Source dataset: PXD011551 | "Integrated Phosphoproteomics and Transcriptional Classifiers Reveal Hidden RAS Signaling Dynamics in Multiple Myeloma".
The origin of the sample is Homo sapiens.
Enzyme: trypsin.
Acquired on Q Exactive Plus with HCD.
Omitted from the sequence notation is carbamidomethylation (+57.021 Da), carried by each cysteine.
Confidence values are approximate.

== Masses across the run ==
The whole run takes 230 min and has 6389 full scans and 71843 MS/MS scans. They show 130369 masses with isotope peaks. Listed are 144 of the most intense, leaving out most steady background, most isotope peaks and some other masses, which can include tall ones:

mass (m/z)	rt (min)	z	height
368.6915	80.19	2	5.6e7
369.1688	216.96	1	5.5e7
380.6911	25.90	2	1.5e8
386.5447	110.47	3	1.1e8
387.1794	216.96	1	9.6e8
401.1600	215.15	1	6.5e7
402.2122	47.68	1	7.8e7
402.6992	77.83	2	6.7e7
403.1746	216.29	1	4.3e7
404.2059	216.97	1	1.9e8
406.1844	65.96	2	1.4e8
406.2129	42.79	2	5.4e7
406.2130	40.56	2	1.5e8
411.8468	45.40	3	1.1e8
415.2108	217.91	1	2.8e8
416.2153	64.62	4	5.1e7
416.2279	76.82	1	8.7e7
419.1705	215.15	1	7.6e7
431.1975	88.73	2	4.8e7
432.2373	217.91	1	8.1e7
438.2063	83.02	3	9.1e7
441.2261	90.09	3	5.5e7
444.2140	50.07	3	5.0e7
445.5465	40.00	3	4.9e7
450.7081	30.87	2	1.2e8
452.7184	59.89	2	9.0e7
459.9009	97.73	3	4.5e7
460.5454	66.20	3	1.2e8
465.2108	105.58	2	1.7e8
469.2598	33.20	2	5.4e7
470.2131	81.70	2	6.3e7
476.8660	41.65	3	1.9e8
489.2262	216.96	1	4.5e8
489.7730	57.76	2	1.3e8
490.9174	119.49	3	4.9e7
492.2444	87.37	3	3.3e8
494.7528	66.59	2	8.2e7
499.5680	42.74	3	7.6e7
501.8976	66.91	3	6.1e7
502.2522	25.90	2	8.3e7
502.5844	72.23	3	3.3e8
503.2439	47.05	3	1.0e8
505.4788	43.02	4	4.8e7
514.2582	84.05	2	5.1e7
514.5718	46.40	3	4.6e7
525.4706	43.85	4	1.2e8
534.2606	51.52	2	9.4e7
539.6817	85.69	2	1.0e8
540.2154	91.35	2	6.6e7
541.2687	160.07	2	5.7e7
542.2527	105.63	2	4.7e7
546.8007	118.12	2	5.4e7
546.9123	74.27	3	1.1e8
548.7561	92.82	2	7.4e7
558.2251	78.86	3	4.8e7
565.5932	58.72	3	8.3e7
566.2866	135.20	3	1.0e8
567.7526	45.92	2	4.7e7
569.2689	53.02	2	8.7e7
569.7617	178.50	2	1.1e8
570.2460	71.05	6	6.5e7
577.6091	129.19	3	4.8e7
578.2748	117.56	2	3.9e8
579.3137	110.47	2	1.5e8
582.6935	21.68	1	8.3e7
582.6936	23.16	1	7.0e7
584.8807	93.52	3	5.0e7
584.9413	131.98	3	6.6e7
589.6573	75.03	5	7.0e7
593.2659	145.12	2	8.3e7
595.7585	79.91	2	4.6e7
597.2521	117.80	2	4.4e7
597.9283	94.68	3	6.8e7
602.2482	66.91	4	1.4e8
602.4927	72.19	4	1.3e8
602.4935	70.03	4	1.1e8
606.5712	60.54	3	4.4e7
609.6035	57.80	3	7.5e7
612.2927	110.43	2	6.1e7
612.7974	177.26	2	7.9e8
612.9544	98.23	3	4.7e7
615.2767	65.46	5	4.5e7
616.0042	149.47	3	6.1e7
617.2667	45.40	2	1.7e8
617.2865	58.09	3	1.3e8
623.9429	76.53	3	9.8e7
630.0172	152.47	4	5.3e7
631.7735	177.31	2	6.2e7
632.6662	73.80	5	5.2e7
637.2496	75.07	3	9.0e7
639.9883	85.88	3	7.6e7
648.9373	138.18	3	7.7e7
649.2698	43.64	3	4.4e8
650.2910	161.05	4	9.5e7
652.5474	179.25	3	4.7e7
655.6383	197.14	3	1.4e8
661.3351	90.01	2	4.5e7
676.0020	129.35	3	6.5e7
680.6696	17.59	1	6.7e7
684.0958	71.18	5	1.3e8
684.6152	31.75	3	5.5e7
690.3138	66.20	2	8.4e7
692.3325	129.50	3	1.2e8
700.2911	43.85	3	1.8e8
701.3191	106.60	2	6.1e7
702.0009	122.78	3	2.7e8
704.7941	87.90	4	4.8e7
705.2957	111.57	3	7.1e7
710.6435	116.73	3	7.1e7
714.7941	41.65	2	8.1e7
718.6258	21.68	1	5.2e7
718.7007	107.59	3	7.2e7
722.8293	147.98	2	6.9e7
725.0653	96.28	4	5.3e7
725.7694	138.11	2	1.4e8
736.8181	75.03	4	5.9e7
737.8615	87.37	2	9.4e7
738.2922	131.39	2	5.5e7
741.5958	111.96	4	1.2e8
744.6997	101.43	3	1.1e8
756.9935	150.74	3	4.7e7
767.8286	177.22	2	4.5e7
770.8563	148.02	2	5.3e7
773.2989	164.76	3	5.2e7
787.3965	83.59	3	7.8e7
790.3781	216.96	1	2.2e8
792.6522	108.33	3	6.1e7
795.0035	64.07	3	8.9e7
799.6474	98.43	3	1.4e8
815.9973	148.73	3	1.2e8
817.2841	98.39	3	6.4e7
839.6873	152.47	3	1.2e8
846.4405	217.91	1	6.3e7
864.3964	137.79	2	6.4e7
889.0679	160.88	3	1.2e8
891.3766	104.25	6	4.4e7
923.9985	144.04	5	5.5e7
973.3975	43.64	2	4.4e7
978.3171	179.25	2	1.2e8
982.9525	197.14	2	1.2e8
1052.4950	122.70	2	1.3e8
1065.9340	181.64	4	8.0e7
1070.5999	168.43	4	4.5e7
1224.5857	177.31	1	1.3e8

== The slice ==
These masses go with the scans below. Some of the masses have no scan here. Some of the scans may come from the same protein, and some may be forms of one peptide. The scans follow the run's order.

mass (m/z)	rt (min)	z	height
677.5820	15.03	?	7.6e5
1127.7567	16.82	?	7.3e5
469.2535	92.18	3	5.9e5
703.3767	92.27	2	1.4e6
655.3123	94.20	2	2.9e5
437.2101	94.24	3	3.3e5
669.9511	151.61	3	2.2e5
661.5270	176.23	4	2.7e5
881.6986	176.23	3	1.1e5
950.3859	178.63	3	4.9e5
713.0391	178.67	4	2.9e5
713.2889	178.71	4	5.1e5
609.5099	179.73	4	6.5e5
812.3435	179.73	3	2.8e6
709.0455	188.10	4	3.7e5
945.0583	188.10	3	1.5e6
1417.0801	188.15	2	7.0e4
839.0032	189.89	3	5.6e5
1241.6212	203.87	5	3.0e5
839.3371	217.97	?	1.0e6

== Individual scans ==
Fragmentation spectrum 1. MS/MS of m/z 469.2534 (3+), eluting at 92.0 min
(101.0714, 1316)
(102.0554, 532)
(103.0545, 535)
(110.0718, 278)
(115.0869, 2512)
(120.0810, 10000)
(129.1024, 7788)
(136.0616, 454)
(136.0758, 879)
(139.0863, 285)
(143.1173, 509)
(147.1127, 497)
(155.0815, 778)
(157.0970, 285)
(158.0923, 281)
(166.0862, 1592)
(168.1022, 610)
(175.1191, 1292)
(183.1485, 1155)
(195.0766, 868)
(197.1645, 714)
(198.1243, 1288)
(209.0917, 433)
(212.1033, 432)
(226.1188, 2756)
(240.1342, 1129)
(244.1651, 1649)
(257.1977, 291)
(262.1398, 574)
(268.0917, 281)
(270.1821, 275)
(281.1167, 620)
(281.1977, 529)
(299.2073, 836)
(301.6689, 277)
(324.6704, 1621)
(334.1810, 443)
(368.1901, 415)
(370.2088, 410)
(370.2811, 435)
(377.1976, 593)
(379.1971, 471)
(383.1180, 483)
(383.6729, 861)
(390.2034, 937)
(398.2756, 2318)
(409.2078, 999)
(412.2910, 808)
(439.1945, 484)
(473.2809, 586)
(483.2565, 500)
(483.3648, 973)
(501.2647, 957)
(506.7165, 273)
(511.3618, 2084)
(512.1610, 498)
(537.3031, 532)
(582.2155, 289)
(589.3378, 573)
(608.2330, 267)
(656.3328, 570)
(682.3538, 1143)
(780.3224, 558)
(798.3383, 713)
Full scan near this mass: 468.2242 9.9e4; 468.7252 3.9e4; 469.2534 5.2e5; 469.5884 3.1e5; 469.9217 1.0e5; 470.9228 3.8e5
Likeliest peptide: KAVVLPGGTATS[Phospho]PK
Estimated confidence: probable, 85%
Competing matches: KAVVLPGGTAT[Phospho]SPK [outside chance, 5%]; KAVVLPGGT[Phospho]ATSPK [outside chance, 5%]
These differ only in where the modification sits.
Source protein: Zinc finger protein 687 (ZNF687, Q8N1G0)
Peak assignments under the best match: y1 = 147.1127; y2 = 244.1651; y8 = 798.3383; b3 = 299.2073; b4 = 398.2756; b5 = 511.3618; y1-18 = 129.1024; y3-98^2 = 157.0970; y8-18 = 780.3224; y9-18^2 = 439.1945; b3-18 = 281.1977; a4 = 370.2811; a5 = 483.3648

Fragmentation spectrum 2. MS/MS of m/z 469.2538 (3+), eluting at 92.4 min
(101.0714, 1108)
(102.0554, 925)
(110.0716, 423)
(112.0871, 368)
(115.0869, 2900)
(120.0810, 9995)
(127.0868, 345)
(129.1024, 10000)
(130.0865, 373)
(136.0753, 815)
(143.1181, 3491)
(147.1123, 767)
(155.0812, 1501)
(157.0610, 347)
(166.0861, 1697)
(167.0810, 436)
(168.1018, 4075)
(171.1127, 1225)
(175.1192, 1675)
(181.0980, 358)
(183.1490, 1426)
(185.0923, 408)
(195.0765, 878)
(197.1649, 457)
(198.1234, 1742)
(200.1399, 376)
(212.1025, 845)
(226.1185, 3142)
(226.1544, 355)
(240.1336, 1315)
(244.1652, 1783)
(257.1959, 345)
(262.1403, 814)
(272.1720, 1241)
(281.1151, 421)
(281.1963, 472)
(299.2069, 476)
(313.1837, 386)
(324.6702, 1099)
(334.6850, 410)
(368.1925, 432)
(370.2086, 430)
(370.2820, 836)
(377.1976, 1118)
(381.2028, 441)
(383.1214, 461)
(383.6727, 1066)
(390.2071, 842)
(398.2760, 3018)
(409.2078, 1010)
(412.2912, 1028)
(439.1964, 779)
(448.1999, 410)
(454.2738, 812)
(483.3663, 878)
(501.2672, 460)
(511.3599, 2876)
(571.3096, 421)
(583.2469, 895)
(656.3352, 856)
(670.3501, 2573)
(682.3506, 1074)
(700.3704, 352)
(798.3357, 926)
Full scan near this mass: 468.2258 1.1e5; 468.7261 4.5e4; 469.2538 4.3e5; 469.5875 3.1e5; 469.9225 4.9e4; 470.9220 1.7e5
Same precursor as scan 1 and at about the same time. Shared peaks include that scan's b3, b4, b5, y1, y2 and y8.
Likeliest peptide: KAVVLPGGTATS[Phospho]PK
Estimated confidence: probable, 90%
Competing matches: KAVVLPGGTAT[Phospho]SPK [outside chance, 10%]
These differ only in where the modification sits.
Source protein: Zinc finger protein 687 (ZNF687, Q8N1G0)
Peak assignments under the best match: y1 = 147.1123; y2 = 244.1652; y5 = 583.2469; y8 = 798.3357; y9^2 = 448.1999; b2 = 200.1399; b3 = 299.2069; b4 = 398.2760; b5 = 511.3599; y1-18 = 129.1024; y1-17 = 130.0865; y2-18 = 226.1544; y3-98 = 313.1837; y9-18^2 = 439.1964; b3-18 = 281.1963; a4 = 370.2820; a5 = 483.3663

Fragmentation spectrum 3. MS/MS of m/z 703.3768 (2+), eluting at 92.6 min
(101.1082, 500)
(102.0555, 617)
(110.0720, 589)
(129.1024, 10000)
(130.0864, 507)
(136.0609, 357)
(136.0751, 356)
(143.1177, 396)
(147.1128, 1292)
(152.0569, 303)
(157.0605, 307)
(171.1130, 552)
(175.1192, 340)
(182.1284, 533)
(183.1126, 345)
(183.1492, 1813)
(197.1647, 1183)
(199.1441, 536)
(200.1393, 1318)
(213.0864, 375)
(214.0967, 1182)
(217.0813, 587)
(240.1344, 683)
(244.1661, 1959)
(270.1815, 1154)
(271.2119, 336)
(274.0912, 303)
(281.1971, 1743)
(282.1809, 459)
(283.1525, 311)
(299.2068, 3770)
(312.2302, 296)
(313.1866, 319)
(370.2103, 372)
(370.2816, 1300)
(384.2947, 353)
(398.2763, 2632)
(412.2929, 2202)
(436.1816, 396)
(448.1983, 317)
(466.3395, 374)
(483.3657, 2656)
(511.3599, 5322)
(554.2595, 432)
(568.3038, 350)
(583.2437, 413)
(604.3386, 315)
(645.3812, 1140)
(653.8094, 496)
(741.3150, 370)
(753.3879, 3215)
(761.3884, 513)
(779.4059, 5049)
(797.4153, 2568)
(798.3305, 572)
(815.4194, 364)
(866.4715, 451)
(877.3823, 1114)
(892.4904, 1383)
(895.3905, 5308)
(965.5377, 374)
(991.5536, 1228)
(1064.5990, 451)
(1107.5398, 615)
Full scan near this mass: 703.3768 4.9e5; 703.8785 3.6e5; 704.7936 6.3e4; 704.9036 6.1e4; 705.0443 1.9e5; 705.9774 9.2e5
Same neutral mass as scan 2, at another charge and at about the same time. Recurring here: that scan's b3, b4, b5, y1, y2, y5, y8 and y9^2.
Likeliest peptide: KAVVLPGGTATS[Phospho]PK
Estimated confidence: uncertain, 60%
Competing matches: KAVVLPGGTAT[Phospho]SPK [outside chance, 30%]; KAVVLPGGT[Phospho]ATSPK [outside chance, 5%]
These differ only in where the modification sits.
Source protein: Zinc finger protein 687 (ZNF687, Q8N1G0)
Peak assignments under the best match: y1 = 147.1128; y2 = 244.1661; y5 = 583.2437; y7 = 741.3150; y8 = 798.3305; y9 = 895.3905; y9^2 = 448.1983; y11 = 1107.5398; b2 = 200.1393; b3 = 299.2068; b4 = 398.2763; b5 = 511.3599; y1-18 = 129.1024; y1-17 = 130.0864; y3-98 = 313.1866; y9-98 = 797.4153; y9-18 = 877.3823; b2-18 = 182.1284; b2-17 = 183.1126; b3-18 = 281.1971; b3-17 = 282.1809; b12-98 = 1064.5990; a1 = 101.1082; a3 = 271.2119; a4 = 370.2816; a5 = 483.3657; int AV-28 = 143.1177; int AV = 171.1130; int VV = 199.1441; int AVV = 270.1815; int VVL = 312.2302

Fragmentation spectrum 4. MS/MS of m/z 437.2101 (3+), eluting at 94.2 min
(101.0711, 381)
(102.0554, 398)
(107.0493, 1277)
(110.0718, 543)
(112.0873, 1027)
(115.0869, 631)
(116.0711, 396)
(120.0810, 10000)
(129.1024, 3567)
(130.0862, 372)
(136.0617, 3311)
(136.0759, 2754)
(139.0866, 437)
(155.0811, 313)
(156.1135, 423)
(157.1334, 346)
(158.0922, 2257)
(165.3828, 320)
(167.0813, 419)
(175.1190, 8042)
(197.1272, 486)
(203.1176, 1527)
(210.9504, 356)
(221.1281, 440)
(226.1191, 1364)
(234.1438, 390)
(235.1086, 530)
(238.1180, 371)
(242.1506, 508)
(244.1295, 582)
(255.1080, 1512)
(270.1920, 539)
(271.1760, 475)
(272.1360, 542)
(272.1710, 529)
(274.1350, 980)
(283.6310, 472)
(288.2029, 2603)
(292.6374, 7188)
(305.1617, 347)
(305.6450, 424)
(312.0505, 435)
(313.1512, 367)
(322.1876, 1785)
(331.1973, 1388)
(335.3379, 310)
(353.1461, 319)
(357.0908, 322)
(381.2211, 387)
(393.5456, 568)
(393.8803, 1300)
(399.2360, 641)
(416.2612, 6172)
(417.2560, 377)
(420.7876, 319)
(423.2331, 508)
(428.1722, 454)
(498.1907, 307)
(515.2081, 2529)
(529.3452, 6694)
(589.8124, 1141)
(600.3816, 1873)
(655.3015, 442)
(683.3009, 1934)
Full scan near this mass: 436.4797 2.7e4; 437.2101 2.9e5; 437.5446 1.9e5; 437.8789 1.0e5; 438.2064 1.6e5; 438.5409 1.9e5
Likeliest peptide: DKSDS[Phospho]PAIQLR
Estimated confidence: probable, 85%
Competing matches: DKS[Phospho]DSPAIQLR [outside chance, 15%]
These differ only in where the modification sits.
Source protein: Paired amphipathic helix protein Sin3a (SIN3A, Q96ST3)
Peak assignments under the best match: y1 = 175.1190; y2 = 288.2029; y3 = 416.2612; y4 = 529.3452; y5 = 600.3816; b2 = 244.1295; y1-17 = 158.0922; y2-18 = 270.1920; y2-17 = 271.1760; y3-17 = 399.2360; b2-18 = 226.1191; b3-18 = 313.1512; b5-98 = 515.2081; b7-98 = 683.3009; int IQ = 242.1506; imm. Q = 101.0711; imm. R-17 = 112.0873

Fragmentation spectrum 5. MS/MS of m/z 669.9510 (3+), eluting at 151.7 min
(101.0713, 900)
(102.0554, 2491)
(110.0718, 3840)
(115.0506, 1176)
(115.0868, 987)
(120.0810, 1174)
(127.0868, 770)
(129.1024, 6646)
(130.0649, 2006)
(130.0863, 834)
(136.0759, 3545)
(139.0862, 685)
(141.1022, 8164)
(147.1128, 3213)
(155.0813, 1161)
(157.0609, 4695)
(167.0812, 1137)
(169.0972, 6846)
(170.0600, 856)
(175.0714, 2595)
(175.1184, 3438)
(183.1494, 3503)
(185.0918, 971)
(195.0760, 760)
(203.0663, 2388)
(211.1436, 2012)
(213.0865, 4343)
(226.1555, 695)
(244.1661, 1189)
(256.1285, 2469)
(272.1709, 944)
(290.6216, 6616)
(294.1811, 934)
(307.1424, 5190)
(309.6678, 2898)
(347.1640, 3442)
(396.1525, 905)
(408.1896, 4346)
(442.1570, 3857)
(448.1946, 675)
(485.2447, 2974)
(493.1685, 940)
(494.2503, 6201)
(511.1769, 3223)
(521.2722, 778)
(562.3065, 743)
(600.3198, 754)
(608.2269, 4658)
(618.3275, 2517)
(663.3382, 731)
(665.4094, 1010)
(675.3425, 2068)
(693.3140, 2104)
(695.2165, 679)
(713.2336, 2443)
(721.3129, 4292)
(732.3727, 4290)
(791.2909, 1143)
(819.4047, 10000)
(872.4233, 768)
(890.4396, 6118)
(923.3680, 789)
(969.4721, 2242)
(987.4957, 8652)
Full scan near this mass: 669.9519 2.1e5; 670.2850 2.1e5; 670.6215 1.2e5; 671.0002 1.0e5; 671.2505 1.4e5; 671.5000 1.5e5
Likeliest peptide: SDPDGGDS[Phospho]PLPASGGPLTCK
Estimated confidence: secure, 98%
Source protein: Zinc finger protein 687 (ZNF687, Q8N1G0)
Peak assignments: y1 = 147.1128; y2 = 307.1424; y3 = 408.1896; y4 = 521.2722; y5 = 618.3275; y5^2 = 309.6678; y6 = 675.3425; y7 = 732.3727; y8 = 819.4047; y9 = 890.4396; y10 = 987.4957; y10^2 = 494.2503; b2 = 203.0663; y1-18 = 129.1024; y1-17 = 130.0863; y5-18 = 600.3198; y9-18 = 872.4233; y10-18 = 969.4721; y10-18^2 = 485.2447; b6-18 = 511.1769; b8-98 = 713.2336; b10-98 = 923.3680; a2 = 175.0714; int GG = 115.0506; int GP-28 = 127.0868; int PA-28 = 141.1022; int GP = 155.0813; int PA = 169.0972; int PL-28 = 183.1494; int DP-28 = 185.0918; int PL = 211.1436; int DP = 213.0865; int PAS = 256.1285; int PDGGD = 442.1570; int DS[Phospho]PL = 493.1685

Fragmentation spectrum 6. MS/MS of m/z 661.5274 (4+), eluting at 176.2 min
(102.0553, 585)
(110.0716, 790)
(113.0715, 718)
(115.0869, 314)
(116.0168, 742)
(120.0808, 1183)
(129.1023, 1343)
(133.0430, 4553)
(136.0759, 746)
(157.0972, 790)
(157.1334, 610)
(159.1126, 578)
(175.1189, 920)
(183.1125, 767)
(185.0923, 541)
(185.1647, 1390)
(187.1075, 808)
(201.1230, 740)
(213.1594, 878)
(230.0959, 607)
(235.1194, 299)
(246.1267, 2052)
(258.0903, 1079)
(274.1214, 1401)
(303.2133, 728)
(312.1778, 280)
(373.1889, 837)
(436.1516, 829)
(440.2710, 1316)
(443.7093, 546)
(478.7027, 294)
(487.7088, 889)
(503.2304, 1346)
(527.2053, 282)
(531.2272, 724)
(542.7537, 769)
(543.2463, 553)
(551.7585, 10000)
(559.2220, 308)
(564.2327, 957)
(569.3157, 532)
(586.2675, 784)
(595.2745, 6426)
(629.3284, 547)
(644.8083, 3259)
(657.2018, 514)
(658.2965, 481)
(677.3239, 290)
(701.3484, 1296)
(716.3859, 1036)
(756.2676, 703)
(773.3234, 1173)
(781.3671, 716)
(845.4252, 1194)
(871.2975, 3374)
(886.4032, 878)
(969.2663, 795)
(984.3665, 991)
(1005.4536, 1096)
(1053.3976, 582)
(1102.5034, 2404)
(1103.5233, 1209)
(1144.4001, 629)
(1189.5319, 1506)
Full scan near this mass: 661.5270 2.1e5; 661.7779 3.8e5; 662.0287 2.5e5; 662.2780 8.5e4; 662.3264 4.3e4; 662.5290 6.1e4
Likeliest peptide: S[Phospho]AS[Phospho]PHDVDLCLVSPCEFEHRK
Estimated confidence: secure, 99%
Source protein: Microtubule-associated protein 1S (MAP1S, Q66K74)
Peak assignments: y2 = 303.2133; y3 = 440.2710; y4 = 569.3157; y5 = 716.3859; y6 = 845.4252; y7 = 1005.4536; y7^2 = 503.2304; y8 = 1102.5034; y8^2 = 551.7585; y9 = 1189.5319; y9^2 = 595.2745; y10^2 = 644.8083; y11^2 = 701.3484; y12^2 = 781.3671; b8 = 969.2663; y1-18 = 129.1023; y8-18^2 = 542.7537; y8-17^2 = 543.2463; y9-18^2 = 586.2675; b6-98 = 657.2018; b7-98 = 756.2676; b8-98 = 871.2975; b8-98^2 = 436.1516; b10-98 = 1144.4001; int SP-28 = 157.0972; int VS-28 = 159.1126; int SP = 185.0923; int LV-28 = 185.1647; int VS = 187.1075; int LV = 213.1594; int PC-28 = 230.0959; int PH = 235.1194; int LC-28 = 246.1267; int PC = 258.0903; int LC = 274.1214; int CLV = 373.1889; int PHDVDL = 677.3239; imm. E = 102.0553; imm. H = 110.0716; imm. F = 120.0808; imm. C(cam) = 133.0430

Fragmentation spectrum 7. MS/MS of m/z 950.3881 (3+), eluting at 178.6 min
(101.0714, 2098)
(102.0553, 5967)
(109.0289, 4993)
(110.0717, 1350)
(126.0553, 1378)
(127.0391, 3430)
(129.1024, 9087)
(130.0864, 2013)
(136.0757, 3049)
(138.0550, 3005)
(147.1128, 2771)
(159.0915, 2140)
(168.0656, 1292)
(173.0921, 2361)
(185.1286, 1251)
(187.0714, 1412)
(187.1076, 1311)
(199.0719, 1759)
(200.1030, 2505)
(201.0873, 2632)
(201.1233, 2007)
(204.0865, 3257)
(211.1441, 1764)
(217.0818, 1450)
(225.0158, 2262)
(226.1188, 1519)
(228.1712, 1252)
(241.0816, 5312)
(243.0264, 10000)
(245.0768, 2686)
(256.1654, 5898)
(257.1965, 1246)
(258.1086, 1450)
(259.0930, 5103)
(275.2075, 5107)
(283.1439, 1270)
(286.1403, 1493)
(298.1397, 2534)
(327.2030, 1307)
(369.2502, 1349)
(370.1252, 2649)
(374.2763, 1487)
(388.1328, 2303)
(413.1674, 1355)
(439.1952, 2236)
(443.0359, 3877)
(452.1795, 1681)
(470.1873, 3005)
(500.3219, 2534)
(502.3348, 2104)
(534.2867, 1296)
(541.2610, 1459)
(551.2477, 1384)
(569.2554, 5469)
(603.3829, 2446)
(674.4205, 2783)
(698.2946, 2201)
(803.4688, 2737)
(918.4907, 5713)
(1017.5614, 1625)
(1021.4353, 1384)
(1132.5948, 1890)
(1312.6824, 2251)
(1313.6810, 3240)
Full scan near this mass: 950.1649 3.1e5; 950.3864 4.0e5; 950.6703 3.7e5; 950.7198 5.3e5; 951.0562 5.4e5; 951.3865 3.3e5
Likeliest peptide: GDLS[Phospho]DVEEEEEEEM[Oxidation]DVDEATGAVKK
Estimated confidence: secure, 99%
Source protein: Paired amphipathic helix protein Sin3a (SIN3A, Q96ST3)
Peak assignments: y1 = 147.1128; y2 = 275.2075; y3 = 374.2763; y5 = 502.3348; y6 = 603.3829; y7 = 674.4205; y8 = 803.4688; y9 = 918.4907; y10 = 1017.5614; y11 = 1132.5948; b3 = 286.1403; y1-18 = 129.1024; y1-17 = 130.0864; y2-18 = 257.1965; b5-98 = 470.1873; b6-98 = 569.2554; b7-98 = 698.2946; int EEE-18 = 370.1252; int EEE = 388.1328; imm. E = 102.0553

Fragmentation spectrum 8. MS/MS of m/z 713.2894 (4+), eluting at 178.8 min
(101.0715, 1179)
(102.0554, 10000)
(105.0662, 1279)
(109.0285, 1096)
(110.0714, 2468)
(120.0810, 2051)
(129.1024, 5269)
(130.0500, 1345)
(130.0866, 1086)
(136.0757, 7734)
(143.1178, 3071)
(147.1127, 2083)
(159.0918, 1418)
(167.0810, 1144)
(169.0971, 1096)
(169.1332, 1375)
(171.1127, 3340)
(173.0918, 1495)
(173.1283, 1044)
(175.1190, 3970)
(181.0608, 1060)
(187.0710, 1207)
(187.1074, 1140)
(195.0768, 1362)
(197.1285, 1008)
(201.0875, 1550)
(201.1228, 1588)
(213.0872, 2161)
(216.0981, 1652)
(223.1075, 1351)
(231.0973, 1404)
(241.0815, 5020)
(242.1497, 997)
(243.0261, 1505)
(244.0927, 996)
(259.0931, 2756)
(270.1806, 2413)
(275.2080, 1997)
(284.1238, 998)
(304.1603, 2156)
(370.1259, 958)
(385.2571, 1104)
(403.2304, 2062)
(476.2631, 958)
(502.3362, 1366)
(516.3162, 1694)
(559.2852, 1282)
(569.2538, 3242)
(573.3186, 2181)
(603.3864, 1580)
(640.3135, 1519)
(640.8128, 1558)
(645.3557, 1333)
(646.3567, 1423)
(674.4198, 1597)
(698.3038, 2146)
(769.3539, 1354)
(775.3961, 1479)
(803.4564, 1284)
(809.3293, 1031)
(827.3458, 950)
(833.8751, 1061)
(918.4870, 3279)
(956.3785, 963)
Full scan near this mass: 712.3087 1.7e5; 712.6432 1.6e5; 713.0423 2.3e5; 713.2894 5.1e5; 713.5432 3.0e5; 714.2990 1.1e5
Likeliest peptide: GDLS[Phospho]DVEEEEEEEM[Oxidation]DVDEATGAVKK picked at isotope +1
Estimated confidence: secure, 99%
Source protein: Paired amphipathic helix protein Sin3a (SIN3A, Q96ST3)
Peak assignments: y1 = 147.1127; y2 = 275.2080; y5 = 502.3362; y6 = 603.3864; y7 = 674.4198; y8 = 803.4564; y9 = 918.4870; y12^2 = 640.3135; y14^2 = 769.3539; y15^2 = 833.8751; y1-18 = 129.1024; y1-17 = 130.0866; b6-98 = 569.2538; b7-98 = 698.3038; b8-98 = 827.3458; b9-98 = 956.3785; imm. E = 102.0554; y12^2 iso1 = 640.8128

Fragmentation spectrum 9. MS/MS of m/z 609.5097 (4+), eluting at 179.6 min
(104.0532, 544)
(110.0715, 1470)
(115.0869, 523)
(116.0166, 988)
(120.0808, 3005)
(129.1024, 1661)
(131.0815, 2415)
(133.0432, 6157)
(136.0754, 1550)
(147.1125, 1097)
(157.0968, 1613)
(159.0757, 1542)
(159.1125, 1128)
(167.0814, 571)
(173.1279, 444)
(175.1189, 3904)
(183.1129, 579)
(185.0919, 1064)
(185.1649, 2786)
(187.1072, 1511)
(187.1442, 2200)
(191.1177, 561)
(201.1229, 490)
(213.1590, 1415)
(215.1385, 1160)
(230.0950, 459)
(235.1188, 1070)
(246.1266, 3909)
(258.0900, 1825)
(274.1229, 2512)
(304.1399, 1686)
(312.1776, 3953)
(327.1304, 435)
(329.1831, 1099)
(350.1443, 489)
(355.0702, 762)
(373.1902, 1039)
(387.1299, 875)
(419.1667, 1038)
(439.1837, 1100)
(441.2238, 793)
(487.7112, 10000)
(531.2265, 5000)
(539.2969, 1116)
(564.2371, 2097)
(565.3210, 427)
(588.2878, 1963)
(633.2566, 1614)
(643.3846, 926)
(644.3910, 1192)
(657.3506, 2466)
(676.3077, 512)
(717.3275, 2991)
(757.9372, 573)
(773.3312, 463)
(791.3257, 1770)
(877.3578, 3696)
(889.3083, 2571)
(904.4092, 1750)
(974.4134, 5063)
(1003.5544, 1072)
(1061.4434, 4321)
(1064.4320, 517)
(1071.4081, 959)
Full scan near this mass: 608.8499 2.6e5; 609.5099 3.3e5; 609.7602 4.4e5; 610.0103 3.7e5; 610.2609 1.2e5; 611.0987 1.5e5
Likeliest peptide: SAS[Phospho]PHDVDLCLVSPCEFEHR
Estimated confidence: probable, 95%
Source protein: Microtubule-associated protein 1S (MAP1S, Q66K74)
Peak assignments: y1 = 175.1189; y2 = 312.1776; y3 = 441.2238; y4 = 588.2878; y5 = 717.3275; y6 = 877.3578; y6^2 = 439.1837; y7 = 974.4134; y7^2 = 487.7112; y8 = 1061.4434; y8^2 = 531.2265; b2 = 159.0757; b8 = 889.3083; b7-98 = 676.3077; b8-98 = 791.3257; b9-98 = 904.4092; a2 = 131.0815; int SP-28 = 157.0968; int VS-28 = 159.1125; int SP-18 = 167.0814; int SP = 185.0919; int LV-28 = 185.1649; int VS = 187.1072; int LV = 213.1590; int PC-28 = 230.0950; int PH = 235.1188; int LC-28 = 246.1266; int PC = 258.0900; int LC = 274.1229; int PHD = 350.1443; int CLV = 373.1902; int PCE = 387.1299; int PHDVD = 564.2371; imm. H = 110.0715; imm. F = 120.0808; imm. C(cam) = 133.0432

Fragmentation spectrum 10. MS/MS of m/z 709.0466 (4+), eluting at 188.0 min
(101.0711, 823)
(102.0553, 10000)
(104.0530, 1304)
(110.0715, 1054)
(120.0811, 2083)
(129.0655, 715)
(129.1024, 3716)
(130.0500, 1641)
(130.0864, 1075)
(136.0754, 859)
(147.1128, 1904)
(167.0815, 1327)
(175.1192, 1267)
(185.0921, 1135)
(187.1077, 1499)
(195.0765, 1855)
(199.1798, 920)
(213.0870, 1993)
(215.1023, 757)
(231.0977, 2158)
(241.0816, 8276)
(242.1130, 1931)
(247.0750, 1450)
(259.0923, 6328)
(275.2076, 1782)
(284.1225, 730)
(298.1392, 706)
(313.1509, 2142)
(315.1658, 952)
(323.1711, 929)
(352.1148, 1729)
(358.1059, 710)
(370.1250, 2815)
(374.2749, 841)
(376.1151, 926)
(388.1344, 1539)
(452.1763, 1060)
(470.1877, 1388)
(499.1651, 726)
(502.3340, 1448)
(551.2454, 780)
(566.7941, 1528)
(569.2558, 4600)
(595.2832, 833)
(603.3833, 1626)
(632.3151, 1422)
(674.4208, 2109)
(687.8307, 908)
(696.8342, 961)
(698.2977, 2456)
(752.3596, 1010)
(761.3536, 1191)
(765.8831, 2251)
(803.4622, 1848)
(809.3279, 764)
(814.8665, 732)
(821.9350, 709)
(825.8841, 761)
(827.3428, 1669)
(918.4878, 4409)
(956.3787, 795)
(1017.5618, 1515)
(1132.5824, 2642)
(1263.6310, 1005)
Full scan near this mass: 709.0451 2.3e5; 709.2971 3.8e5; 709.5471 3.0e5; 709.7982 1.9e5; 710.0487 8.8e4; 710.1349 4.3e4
Compared with scan 7, the neutral mass is about 15.99 Da lighter. Shared peaks include scan 7's y3, y5, y6, y7, y8, y9, y10 and y11.
Likeliest peptide: GDLS[Phospho]DVEEEEEEEMDVDEATGAVKK
Estimated confidence: secure, 99%
Source protein: Paired amphipathic helix protein Sin3a (SIN3A, Q96ST3)
Peak assignments: y1 = 147.1128; y2 = 275.2076; y3 = 374.2749; y5 = 502.3340; y6 = 603.3833; y7 = 674.4208; y8 = 803.4622; y9 = 918.4878; y10 = 1017.5618; y11 = 1132.5824; y11^2 = 566.7941; y12 = 1263.6310; y12^2 = 632.3151; y13^2 = 696.8342; y14^2 = 761.3536; y15^2 = 825.8841; y1-18 = 129.1024; y1-17 = 130.0864; y13-18^2 = 687.8307; y14-18^2 = 752.3596; b5-98 = 470.1877; b6-98 = 569.2558; b7-98 = 698.2977; b8-98 = 827.3428; b9-98 = 956.3787; int EMD-18 = 358.1059; int EEE-18 = 370.1250; int EMD = 376.1151; int EEE = 388.1344; imm. E = 102.0553; imm. M = 104.0530

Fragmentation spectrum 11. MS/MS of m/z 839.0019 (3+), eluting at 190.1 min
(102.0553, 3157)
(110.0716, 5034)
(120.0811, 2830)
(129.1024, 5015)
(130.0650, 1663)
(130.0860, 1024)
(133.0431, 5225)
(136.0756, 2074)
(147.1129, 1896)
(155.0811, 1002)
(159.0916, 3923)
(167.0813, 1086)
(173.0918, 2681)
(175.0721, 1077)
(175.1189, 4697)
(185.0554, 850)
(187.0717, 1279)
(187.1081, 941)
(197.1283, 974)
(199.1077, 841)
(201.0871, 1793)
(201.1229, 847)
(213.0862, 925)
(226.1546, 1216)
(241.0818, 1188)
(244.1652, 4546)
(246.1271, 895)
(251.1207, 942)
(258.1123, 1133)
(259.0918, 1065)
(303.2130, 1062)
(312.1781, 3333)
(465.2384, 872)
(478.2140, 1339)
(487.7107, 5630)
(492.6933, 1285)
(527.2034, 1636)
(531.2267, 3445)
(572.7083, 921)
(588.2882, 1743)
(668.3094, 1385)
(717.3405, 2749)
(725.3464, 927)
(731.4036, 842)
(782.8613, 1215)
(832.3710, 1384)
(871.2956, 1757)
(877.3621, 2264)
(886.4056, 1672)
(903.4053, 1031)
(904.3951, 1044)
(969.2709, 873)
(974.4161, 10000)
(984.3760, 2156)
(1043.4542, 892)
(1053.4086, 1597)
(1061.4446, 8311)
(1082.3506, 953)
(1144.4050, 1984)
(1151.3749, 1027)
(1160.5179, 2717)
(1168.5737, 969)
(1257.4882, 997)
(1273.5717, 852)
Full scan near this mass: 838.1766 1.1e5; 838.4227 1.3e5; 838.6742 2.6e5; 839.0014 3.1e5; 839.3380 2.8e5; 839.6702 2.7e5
Against scan 9, this peptide measures about 79.97 Da heavier. The peaks in common include scan 9's y1, y2, y4, y6, y7, y7^2, y8 and y8^2. Shifted by that mass: scan 9's b8 to 969.2709.
Likeliest peptide: S[Phospho]AS[Phospho]PHDVDLCLVSPCEFEHR
Estimated confidence: secure, 99%
Source protein: Microtubule-associated protein 1S (MAP1S, Q66K74)
Peak assignments: y1 = 175.1189; y2 = 312.1781; y4 = 588.2882; y6 = 877.3621; y7 = 974.4161; y7^2 = 487.7107; y8 = 1061.4446; y8^2 = 531.2267; y9 = 1160.5179; b8 = 969.2709; b9 = 1082.3506; b8-98 = 871.2956; b9-98 = 984.3760; b9-98^2 = 492.6933; b10-98 = 1144.4050; b10-98^2 = 572.7083; b11-98 = 1257.4882; int VS = 187.1081; imm. E = 102.0553; imm. H = 110.0716; imm. F = 120.0811; imm. C(cam) = 133.0431

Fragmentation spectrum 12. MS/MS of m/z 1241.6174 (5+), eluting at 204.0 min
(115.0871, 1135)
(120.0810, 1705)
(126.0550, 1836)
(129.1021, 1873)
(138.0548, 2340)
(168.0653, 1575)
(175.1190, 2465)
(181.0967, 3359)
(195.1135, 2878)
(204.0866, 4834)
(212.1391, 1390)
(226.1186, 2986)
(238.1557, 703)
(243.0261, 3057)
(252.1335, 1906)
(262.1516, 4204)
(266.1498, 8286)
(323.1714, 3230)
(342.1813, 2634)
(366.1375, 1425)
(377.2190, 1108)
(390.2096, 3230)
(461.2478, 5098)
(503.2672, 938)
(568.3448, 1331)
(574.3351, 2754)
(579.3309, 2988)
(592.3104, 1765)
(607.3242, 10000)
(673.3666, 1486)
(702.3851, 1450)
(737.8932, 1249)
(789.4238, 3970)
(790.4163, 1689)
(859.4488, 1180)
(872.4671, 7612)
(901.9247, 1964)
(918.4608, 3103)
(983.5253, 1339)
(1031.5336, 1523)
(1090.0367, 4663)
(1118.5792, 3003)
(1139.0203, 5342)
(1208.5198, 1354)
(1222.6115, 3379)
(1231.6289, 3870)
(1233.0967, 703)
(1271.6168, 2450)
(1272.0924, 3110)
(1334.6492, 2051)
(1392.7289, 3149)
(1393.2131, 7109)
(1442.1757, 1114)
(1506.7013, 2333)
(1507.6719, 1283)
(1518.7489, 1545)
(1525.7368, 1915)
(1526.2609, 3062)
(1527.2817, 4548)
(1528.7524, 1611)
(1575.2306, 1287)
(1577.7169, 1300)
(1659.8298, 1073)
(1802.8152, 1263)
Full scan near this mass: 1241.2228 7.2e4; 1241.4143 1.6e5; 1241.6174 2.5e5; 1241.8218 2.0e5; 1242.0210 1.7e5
Likeliest peptide: no confident match

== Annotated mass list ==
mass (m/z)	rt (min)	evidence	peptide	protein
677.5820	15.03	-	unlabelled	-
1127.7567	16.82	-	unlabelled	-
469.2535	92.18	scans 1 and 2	KAVVLPGGTATS[Phospho]PK (site uncertain)	ZNF687
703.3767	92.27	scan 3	KAVVLPGGTATS[Phospho]PK (site uncertain)	ZNF687
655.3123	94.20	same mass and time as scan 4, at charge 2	DKSDS[Phospho]PAIQLR (site uncertain)	SIN3A
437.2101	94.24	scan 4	DKSDS[Phospho]PAIQLR (site uncertain)	SIN3A
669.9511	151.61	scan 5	SDPDGGDS[Phospho]PLPASGGPLTCK	ZNF687
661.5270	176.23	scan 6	S[Phospho]AS[Phospho]PHDVDLCLVSPCEFEHRK	MAP1S
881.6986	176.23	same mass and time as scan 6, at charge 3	S[Phospho]AS[Phospho]PHDVDLCLVSPCEFEHRK	MAP1S
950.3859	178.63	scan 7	GDLS[Phospho]DVEEEEEEEM[Oxidation]DVDEATGAVKK	SIN3A
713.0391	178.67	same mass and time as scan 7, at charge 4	GDLS[Phospho]DVEEEEEEEM[Oxidation]DVDEATGAVKK	SIN3A
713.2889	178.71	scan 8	GDLS[Phospho]DVEEEEEEEM[Oxidation]DVDEATGAVKK picked at isotope +1	SIN3A
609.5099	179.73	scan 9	SAS[Phospho]PHDVDLCLVSPCEFEHR	MAP1S
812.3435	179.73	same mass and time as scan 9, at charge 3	SAS[Phospho]PHDVDLCLVSPCEFEHR	MAP1S
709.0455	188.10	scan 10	GDLS[Phospho]DVEEEEEEEMDVDEATGAVKK	SIN3A
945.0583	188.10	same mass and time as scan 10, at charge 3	GDLS[Phospho]DVEEEEEEEMDVDEATGAVKK	SIN3A
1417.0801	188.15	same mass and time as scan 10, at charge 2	GDLS[Phospho]DVEEEEEEEMDVDEATGAVKK	SIN3A
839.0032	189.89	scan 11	S[Phospho]AS[Phospho]PHDVDLCLVSPCEFEHR	MAP1S
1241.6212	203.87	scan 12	unlabelled	-
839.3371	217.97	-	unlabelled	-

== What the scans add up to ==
- Scans 1, 2, 3 and 5: 2 peptides of Zinc finger protein 687 (ZNF687, Q8N1G0). These scans cover residues 422-435 and 1184-1203 of its 1237 residues.
- Scans 4, 7, 8 and 10: 2 peptides of Paired amphipathic helix protein Sin3a (SIN3A, Q96ST3). These scans cover residues 829-853 and 936-946 of its 1273 residues.
- Scans 6, 9 and 11: 2 peptides of Microtubule-associated protein 1S (MAP1S, Q66K74). These scans cover residues 729-749 of its 1059 residues.